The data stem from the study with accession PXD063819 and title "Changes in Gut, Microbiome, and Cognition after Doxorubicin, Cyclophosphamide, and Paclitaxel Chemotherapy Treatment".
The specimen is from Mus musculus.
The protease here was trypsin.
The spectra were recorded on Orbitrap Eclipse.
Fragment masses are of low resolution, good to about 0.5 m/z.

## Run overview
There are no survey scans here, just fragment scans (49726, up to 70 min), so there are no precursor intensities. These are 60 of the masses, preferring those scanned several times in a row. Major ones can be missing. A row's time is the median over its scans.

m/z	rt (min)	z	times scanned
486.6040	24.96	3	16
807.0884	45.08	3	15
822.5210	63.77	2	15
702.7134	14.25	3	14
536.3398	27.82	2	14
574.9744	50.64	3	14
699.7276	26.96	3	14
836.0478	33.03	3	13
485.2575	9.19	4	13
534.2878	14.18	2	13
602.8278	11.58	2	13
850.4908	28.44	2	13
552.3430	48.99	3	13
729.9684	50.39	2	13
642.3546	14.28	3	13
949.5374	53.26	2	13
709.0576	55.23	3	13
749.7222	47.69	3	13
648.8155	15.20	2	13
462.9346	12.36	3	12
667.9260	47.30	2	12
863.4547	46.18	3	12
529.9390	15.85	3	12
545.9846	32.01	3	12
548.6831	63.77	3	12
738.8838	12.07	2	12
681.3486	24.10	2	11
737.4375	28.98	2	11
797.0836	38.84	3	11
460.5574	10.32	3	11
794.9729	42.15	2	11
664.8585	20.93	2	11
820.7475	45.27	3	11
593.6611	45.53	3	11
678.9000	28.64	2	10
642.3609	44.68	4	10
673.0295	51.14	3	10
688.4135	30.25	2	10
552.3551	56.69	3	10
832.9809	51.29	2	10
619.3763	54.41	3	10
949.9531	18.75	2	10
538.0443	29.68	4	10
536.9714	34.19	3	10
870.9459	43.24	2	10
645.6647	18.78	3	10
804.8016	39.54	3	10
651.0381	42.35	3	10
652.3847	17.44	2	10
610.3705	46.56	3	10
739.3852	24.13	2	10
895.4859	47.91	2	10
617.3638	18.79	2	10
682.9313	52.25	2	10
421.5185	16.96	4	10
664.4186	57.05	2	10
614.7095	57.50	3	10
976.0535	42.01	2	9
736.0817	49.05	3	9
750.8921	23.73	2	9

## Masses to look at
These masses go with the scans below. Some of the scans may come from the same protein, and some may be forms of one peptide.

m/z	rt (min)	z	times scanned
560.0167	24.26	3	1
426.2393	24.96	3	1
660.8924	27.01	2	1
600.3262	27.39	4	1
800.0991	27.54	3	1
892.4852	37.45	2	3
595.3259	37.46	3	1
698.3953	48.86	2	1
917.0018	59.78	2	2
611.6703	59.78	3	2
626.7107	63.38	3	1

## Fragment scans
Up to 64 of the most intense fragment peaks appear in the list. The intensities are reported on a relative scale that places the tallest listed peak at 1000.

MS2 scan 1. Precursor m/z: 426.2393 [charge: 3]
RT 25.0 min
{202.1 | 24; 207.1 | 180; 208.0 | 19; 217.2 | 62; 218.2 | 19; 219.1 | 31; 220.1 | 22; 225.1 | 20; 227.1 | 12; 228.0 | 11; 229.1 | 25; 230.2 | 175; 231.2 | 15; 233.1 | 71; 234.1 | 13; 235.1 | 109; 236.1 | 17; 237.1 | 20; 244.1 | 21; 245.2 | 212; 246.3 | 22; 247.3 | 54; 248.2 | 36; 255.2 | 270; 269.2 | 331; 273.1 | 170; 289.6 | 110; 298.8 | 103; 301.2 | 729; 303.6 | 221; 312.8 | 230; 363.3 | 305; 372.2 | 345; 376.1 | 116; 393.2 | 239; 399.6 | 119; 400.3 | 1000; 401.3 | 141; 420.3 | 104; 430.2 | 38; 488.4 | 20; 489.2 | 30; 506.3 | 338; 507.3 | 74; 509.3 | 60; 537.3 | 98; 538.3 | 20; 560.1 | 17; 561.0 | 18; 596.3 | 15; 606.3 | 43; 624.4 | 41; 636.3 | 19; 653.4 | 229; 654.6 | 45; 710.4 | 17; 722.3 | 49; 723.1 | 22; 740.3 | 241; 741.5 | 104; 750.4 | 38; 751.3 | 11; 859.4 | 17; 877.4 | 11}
Leading candidate: (+229.16)-AVHSFLMSR
Match probability: 99%
Fragment annotation:
y2-H2O 244.1
b3^2+ 269.2
a1 273.1
b1 301.2
b4^2+ 312.8
a2 372.2
y3-NH3 376.1
y3 393.2
b2 400.3
b2 M+1 401.3
parent-H2O^3+ 420.3
y7-H2O^2+ 430.2
y4 506.3
y4 M+1 507.3
a3 509.3
b3 537.3
b3 M+1 538.3
b4 624.4
y5 653.4
y5 M+1 654.6
y6 740.3
y6 M+1 741.5
y7 877.4

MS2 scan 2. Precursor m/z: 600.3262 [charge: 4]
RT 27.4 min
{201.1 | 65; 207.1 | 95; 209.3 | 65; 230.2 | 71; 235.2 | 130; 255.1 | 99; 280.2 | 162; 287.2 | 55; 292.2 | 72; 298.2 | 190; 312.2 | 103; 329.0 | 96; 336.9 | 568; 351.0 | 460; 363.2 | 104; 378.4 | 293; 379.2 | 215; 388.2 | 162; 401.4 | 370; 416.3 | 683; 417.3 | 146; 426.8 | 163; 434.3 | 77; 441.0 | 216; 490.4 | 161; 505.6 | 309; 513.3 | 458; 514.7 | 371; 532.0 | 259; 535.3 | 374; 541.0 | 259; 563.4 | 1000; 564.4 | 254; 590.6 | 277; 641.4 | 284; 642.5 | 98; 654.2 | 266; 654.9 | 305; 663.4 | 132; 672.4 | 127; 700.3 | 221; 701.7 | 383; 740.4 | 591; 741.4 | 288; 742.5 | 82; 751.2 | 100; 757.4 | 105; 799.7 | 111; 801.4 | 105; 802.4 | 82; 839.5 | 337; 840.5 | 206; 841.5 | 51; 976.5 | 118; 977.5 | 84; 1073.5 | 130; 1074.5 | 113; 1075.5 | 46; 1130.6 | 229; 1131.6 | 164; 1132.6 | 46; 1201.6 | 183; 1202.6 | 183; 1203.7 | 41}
Leading candidate: (+229.16)-GEFHTPVTVAGPHVVQPSGPR
Match probability: 99%
Fragment annotation:
y2-NH3 255.1
b1 287.2
y3-NH3 312.2
b4^2+ 351.0
a2 388.2
b5^2+ or y12^3+ 401.4
y4 or b2 416.3
y13^3+ 434.3
y5 513.3
a3 535.3
b3 563.4
b3 M+1 564.4
y6 641.4
y6 M+1 642.5
b11^2+ 663.4
a4 672.4
b4 700.3
y14^2+ 701.7
y7 740.4
y7 M+1 741.4
y15^2+ 751.2
y16^2+ 799.7
b5 801.4
y8 839.5
y8 M+1 840.5
y9 976.5
y9 M+1 977.5
y10 1073.5
y11 1130.6
y11 M+1 1131.6
y12 1201.6

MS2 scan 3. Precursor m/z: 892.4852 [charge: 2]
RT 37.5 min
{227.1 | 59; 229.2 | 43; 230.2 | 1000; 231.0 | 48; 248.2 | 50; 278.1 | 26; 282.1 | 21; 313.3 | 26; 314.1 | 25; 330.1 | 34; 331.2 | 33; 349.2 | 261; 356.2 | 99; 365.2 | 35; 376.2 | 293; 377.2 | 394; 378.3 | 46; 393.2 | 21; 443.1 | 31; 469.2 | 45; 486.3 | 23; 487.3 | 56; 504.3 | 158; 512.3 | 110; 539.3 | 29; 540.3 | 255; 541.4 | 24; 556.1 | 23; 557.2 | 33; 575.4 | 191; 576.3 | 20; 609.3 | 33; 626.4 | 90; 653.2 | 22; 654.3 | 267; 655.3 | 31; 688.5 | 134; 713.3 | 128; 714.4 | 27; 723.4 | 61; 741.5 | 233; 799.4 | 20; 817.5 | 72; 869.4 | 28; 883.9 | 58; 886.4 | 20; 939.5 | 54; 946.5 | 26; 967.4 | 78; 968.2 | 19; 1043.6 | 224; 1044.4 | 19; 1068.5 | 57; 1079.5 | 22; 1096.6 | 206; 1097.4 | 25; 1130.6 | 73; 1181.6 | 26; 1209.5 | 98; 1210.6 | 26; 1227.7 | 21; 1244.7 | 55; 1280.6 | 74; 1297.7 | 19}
Leading candidate: (+229.16)-FYNSPEELAQK(+229.16)
Match probability: 99%
Fragment annotation:
a1 349.2
y1 376.2
b1 377.2
b1 M+1 378.3
y2-H2O 486.3
y2-NH3 487.3
y2 504.3
a2 512.3
b2 540.3
b2 M+1 541.4
y3 575.4
y3 M+1 576.3
a3 626.4
b3 654.3
b3 M+1 655.3
y4 688.5
a4 713.3
b4-H2O 723.4
b4 741.5
y5-H2O 799.4
y5 817.5
a6 939.5
y6 946.5
b6 967.4
y7 1043.6
a7 1068.5
b7-NH3 1079.5
b7 1096.6
b7 M+1 1097.4
y8 1130.6
a8 1181.6
b8 1209.5
b8 M+1 1210.6
y9-NH3 1227.7
y9 1244.7
b9 1280.6

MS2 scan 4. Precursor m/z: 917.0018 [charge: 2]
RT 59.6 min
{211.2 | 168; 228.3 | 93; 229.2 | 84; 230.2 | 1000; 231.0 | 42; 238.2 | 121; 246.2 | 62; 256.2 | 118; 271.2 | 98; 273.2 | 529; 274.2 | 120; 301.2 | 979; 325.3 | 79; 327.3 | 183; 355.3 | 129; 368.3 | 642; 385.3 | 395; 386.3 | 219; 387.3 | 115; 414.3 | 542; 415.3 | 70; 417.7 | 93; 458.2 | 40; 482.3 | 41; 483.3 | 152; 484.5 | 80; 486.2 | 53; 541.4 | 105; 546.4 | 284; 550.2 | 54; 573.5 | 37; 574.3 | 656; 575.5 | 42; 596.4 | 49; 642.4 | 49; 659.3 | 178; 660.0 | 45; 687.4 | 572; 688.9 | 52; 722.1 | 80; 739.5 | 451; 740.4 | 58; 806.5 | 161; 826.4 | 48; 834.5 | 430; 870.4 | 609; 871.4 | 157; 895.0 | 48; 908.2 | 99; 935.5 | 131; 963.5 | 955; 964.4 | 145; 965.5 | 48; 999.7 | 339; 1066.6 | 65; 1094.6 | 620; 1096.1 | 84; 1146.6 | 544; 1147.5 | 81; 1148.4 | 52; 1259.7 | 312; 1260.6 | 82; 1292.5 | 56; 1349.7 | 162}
Leading candidate: (+229.16)-ALC(+57.02)LFEMPTGVPLR
Match probability: 99%
Fragment annotation:
y2-NH3 271.2
a1 273.2
b1 301.2
y3-NH3 368.3
y3 385.3
b2 414.3
b2 M+1 415.3
y5 541.4
a3 546.4
b3 574.3
b3 M+1 575.5
y6 642.4
a4 659.3
b4 687.4
y7 739.5
y7 M+1 740.4
a5 806.5
b5 834.5
y8 870.4
y8 M+1 871.4
parent-H2O^2+ 908.2
a6 935.5
b6 963.5
b6 M+1 964.4
y9 999.7
a7 1066.6
b7 1094.6
y10 1146.6
y10 M+1 1147.5
y11 1259.7
y11 M+1 1260.6
b9 1292.5
b10 1349.7

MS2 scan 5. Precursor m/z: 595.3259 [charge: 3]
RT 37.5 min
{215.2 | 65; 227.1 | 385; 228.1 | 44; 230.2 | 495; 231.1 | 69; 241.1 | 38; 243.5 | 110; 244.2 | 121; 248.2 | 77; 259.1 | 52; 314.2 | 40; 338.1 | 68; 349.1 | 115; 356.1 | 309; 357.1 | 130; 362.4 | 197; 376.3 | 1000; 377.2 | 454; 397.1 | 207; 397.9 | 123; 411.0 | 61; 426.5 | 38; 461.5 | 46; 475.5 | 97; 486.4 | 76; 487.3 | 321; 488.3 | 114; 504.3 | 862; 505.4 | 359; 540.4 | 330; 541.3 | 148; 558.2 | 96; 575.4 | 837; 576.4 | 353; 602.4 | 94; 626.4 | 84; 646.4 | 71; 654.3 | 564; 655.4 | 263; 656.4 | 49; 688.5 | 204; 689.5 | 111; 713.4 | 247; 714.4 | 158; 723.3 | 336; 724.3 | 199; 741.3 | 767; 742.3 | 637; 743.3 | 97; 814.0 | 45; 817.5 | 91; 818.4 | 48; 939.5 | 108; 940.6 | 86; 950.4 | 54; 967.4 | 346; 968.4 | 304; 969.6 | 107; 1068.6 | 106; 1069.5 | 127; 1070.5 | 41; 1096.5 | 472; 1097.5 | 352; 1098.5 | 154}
Same neutral mass as scan 3, at another charge and at about the same time. Recurring here: that scan's b4, b6, b7, y1, y2, y3, y4 and y5.
Leading candidate: (+229.16)-FYNSPEELAQK(+229.16)
Match probability: 99%
Fragment annotation:
y1 376.3
y2-H2O 486.4
y2-NH3 487.3
y2-NH3 M+1 488.3
y2 504.3
y2 M+1 505.4
b2 540.4
b2 M+1 541.3
y3 575.4
y3 M+1 576.4
a3 626.4
b3 654.3
b3 M+1 655.4
y4 688.5
y4 M+1 689.5
a4 713.4
b4-H2O 723.3
b4 741.3
y5 817.5
y5 M+1 818.4
b6-NH3 950.4
b6 967.4
b7 1096.5
b7 M+1 1097.5

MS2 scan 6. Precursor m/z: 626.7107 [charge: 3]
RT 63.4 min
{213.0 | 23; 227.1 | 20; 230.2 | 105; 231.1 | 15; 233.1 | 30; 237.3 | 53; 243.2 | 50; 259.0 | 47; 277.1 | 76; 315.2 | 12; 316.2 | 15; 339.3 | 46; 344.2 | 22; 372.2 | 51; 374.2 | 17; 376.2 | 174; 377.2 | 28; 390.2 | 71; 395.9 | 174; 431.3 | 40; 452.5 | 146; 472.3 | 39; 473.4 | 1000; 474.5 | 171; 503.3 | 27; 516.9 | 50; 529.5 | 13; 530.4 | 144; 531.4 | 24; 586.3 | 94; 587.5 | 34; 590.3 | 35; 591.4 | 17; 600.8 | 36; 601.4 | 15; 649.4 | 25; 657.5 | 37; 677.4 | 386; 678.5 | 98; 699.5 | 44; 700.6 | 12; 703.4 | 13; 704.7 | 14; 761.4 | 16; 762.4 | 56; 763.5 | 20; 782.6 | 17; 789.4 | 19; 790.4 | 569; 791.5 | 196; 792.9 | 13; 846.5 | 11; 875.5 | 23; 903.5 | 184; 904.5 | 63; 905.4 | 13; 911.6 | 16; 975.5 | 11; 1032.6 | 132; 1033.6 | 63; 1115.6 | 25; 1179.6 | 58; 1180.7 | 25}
Leading candidate: (+229.16)-NSVFLIEM(+15.99)LLPK(+229.16)
Match probability: 99%
Fragment annotation:
y2^2+ 237.3
b1 344.2
y1 376.2
y1 M+1 377.2
b5^2+ 395.9
b2 431.3
b6^2+ 452.5
y2 473.4
y2 M+1 474.5
b7^2+ 516.9
b3 530.4
b3 M+1 531.4
y3 586.3
y3 M+1 587.5
b8^2+ 590.3
a4 649.4
b4 677.4
b4 M+1 678.5
y4 699.5
y4 M+1 700.6
b5 790.4
b5 M+1 791.5
b6 903.5
b6 M+1 904.5
b7 1032.6
b7 M+1 1033.6
b8 1179.6
b8 M+1 1180.7

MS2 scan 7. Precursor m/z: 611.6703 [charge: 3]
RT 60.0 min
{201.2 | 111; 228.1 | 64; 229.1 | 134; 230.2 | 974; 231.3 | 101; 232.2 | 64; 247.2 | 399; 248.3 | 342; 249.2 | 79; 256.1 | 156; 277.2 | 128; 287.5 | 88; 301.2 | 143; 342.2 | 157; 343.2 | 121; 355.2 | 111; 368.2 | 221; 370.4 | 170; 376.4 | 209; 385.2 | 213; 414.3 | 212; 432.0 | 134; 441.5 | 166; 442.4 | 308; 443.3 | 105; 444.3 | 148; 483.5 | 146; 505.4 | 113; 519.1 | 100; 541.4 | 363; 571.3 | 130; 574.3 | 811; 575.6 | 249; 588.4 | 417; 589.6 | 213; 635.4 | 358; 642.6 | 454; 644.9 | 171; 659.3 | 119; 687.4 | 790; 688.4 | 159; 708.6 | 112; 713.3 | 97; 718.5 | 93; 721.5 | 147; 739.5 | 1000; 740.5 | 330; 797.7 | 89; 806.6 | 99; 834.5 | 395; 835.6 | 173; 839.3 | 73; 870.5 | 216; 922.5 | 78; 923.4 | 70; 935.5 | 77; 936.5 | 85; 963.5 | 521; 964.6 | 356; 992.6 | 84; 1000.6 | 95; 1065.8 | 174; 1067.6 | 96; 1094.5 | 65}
The same neutral mass as scan 4, at another charge and at about the same time. Recurring here: scan 4's b5, b6, b7, y3, y5, y6, y7 and y8.
Leading candidate: (+229.16)-ALC(+57.02)LFEMPTGVPLR
Match probability: 99%
Fragment annotation:
b1 301.2
y7^2+ 370.4
y3 385.2
b2 414.3
y5 541.4
b3 574.3
y6 642.6
b4 687.4
b4 M+1 688.4
y7-H2O 721.5
y7 739.5
y7 M+1 740.5
b5 834.5
b5 M+1 835.6
y8 870.5
a6 935.5
b6 963.5
b6 M+1 964.6
b7 1094.5

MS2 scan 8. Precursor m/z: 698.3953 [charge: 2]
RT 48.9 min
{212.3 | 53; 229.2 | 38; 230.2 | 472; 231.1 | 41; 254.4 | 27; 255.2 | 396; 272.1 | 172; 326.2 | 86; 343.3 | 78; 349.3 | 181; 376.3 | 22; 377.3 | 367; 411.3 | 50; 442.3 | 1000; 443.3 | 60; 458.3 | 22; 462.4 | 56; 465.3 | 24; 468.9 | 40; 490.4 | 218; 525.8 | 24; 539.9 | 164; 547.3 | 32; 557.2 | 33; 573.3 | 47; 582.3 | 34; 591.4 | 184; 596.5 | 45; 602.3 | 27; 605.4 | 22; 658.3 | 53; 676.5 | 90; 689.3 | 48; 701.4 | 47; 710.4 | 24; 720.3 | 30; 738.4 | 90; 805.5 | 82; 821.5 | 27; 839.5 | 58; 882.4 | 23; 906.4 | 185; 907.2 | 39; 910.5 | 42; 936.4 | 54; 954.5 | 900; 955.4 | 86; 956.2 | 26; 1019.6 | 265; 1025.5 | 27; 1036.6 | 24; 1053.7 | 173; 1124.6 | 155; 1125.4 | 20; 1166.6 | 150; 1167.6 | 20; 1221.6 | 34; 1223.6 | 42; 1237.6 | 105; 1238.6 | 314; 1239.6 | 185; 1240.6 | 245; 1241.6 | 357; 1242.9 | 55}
Leading candidate: (+229.16)-FLTFTDVAPR
Match probability: 99%
Fragment annotation:
y2-NH3 255.2
y2 272.1
y3-NH3 326.2
y3 343.3
a1 349.3
b1 377.3
y4 442.3
y4 M+1 443.3
a2 462.4
b2 490.4
b3-H2O 573.3
b3 591.4
y6 658.3
a4 710.4
b4 738.4
y7 805.5
b5-H2O 821.5
b5 839.5
y8 906.4
b6-H2O 936.4
b6 954.5
b6 M+1 955.4
y9 1019.6
a7 1025.5
b7 1053.7
b8 1124.6
b9 1221.6

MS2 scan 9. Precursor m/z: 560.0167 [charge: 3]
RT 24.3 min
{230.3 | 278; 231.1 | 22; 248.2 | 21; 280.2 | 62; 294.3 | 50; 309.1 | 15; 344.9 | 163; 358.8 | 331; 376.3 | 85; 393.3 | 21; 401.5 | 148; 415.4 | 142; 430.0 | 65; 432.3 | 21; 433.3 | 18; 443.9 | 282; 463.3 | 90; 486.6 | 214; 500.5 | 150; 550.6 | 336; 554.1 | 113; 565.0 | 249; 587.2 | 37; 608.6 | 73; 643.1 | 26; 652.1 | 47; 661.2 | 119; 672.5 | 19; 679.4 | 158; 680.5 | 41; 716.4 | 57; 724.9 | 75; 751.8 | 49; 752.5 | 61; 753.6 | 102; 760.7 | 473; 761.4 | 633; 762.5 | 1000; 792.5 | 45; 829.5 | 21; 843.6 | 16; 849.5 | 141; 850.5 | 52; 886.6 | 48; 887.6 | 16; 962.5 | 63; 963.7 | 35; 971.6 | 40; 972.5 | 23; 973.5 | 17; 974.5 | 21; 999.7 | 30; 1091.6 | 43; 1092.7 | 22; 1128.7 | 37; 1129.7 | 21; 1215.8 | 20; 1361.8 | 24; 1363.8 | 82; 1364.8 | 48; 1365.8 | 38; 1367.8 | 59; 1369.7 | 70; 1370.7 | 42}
Leading candidate: (+229.16)-K(+229.16)ELGLESSK(+229.16)
Match probability: 99%
Fragment annotation:
b1^2+ 294.3
b2^2+ 358.8
y1 376.3
b3^2+ 415.4
b4^2+ 443.9
y2 463.3
b5^2+ 500.5
parent-H2O^3+ 554.1
b6^2+ 565.0
b7^2+ 608.6
b8^2+ 652.1
y4 679.4
y4 M+1 680.5
b2 716.4
y5 792.5
b3 829.5
y6 849.5
y6 M+1 850.5
b4 886.6
b4 M+1 887.6
y7 962.5
y7 M+1 963.7
b5 999.7
y8 1091.6
y8 M+1 1092.7
b6 1128.7
b6 M+1 1129.7
b7 1215.8

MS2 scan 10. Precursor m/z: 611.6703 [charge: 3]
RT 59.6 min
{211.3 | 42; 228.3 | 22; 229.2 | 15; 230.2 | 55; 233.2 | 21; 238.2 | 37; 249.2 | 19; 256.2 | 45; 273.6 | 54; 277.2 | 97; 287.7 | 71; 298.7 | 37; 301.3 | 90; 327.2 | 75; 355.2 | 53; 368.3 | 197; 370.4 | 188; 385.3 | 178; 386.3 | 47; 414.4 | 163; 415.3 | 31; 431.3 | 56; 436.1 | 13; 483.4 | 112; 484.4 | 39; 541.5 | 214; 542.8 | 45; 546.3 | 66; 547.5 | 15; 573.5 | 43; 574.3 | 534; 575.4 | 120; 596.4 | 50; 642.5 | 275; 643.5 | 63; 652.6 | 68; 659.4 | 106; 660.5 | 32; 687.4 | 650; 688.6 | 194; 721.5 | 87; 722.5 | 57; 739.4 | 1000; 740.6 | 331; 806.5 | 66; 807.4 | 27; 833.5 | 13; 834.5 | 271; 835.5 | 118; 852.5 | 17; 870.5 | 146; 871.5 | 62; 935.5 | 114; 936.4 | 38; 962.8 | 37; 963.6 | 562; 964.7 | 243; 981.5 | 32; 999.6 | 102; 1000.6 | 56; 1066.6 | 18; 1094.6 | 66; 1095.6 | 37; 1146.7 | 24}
Same precursor as scan 7 and at about the same time. Shared peaks include scan 7's b6, b7, y3, y5, y6, y7, y7^2+ and y8.
Leading candidate: (+229.16)-ALC(+57.02)LFEMPTGVPLR
Match probability: 99%
Fragment annotation:
b1 301.3
y3-NH3 368.3
y7^2+ 370.4
y3 385.3
b2 414.4
b2 M+1 415.3
y5 541.5
a3 546.3
b3 574.3
b3 M+1 575.4
b8^2+ 596.4
y6 642.5
y6 M+1 643.5
a4 659.4
b4 687.4
b4 M+1 688.6
y7-H2O 721.5
y7 739.4
y7 M+1 740.6
a5 806.5
b5 834.5
b5 M+1 835.5
y8 870.5
y8 M+1 871.5
a6 935.5
b6 963.6
b6 M+1 964.7
y9 999.6
y9 M+1 1000.6
b7 1094.6
b7 M+1 1095.6
y10 1146.7

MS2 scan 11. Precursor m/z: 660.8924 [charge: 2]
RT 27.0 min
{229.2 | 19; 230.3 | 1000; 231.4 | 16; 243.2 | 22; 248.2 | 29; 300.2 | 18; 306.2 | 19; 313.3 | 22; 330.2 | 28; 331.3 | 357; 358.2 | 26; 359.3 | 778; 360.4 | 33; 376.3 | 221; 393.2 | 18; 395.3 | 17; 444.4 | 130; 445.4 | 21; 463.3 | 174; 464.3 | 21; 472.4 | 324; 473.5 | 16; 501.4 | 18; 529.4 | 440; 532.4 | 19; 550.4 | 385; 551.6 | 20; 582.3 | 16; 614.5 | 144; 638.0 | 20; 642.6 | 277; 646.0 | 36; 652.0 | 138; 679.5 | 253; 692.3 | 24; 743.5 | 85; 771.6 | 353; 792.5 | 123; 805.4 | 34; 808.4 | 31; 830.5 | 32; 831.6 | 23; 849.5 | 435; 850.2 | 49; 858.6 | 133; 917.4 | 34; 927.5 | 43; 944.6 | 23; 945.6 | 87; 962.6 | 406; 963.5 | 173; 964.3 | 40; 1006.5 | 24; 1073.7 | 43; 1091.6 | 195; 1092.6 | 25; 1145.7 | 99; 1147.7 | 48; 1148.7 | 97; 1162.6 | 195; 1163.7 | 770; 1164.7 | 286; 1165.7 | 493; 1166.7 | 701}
Against scan 9, this peptide measures about 357.26 Da lighter. Recurring here: scan 9's y1, y2, y4, y5, y6 and y7. Moved by the same mass: that scan's b2 to 359.3 (b1 here), b3 to 472.4 (b2 here), b4 to 529.4 (b3 here), b5 to 642.6 (b4 here), b6 to 771.6 (b5 here).
Leading candidate: (+229.16)-ELGLESSK(+229.16)
Match probability: 99%
Fragment annotation:
a1 331.3
b1 359.3
b1 M+1 360.4
y1 376.3
a2 444.4
y2 463.3
y2 M+1 464.3
b2 472.4
b2 M+1 473.5
a3 501.4
b3 529.4
y3-H2O 532.4
y3 550.4
y3 M+1 551.6
a4 614.5
b4 642.6
parent-H2O^2+ 652.0
y4 679.5
a5 743.5
b5 771.6
y5 792.5
a6 830.5
y6 849.5
b6 858.6
b7-H2O 927.5
y7-H2O 944.6
b7 945.6
y7 962.6
y7 M+1 963.5

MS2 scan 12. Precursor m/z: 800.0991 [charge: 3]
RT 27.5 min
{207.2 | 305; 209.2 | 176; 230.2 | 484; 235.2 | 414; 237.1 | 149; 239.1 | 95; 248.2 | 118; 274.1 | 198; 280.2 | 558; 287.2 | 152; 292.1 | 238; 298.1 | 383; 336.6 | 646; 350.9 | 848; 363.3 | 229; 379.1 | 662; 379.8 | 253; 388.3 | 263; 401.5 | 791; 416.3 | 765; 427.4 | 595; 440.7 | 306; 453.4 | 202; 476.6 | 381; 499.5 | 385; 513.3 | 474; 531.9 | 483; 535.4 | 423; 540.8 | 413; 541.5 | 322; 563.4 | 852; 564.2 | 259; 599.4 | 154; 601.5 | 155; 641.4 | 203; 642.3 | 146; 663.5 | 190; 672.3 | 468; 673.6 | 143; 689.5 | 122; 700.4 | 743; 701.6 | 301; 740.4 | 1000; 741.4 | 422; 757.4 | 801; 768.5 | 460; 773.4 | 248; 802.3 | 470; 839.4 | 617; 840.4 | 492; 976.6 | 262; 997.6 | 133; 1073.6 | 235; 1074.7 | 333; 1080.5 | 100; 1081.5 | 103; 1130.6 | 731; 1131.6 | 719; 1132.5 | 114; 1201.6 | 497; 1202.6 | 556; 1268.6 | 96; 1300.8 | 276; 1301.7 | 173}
The same neutral mass as scan 2, at another charge and at about the same time. The peaks in common include that scan's y5, y6, y7, y8, y9, y10, y11 and y12.
Leading candidate: (+229.16)-GEFHTPVTVAGPHVVQPSGPR
Match probability: 99%
Fragment annotation:
b1 287.2
b4^2+ 350.9
a2 388.3
b5^2+ or y12^3+ 401.5
y4 or b2 416.3
b7^2+ 499.5
y5 513.3
a3 535.4
b3 563.4
b3 M+1 564.2
b9^2+ 599.4
y12^2+ 601.5
y6 641.4
b11^2+ 663.5
b4 700.4
y7 740.4
y7 M+1 741.4
a5 773.4
y8 839.4
y9 976.6
b7 997.6
y10 1073.6
b8-H2O 1080.5
y11 1130.6
y12 1201.6
b10 1268.6
y13 1300.8
y13 M+1 1301.7

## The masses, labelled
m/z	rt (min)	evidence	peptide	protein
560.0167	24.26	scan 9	(+229.16)-K(+229.16)ELGLESSK(+229.16)	Aoc1
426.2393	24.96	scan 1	(+229.16)-AVHSFLMSR	Aoc1
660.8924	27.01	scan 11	(+229.16)-ELGLESSK(+229.16)	Aoc1
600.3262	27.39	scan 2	(+229.16)-GEFHTPVTVAGPHVVQPSGPR	Aoc1
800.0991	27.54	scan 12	(+229.16)-GEFHTPVTVAGPHVVQPSGPR	Aoc1
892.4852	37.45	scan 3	(+229.16)-FYNSPEELAQK(+229.16)	Aoc1
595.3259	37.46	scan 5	(+229.16)-FYNSPEELAQK(+229.16)	Aoc1
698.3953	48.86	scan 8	(+229.16)-FLTFTDVAPR	Aoc1
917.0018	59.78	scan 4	(+229.16)-ALC(+57.02)LFEMPTGVPLR	Aoc1
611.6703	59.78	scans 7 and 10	(+229.16)-ALC(+57.02)LFEMPTGVPLR	Aoc1
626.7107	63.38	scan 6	(+229.16)-NSVFLIEM(+15.99)LLPK(+229.16)	Aoc1

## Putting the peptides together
- Scans 1, 2, 3, 4, 5, 6, 7, 8, 9, 10, 11 and 12: 8 peptides of Diamine oxidase [copper-containing] (Aoc1, Q8JZQ5). These scans cover residues 43-60, 67-78, 181-190, 242-252, 289-309 and 415-428 of its 751 residues.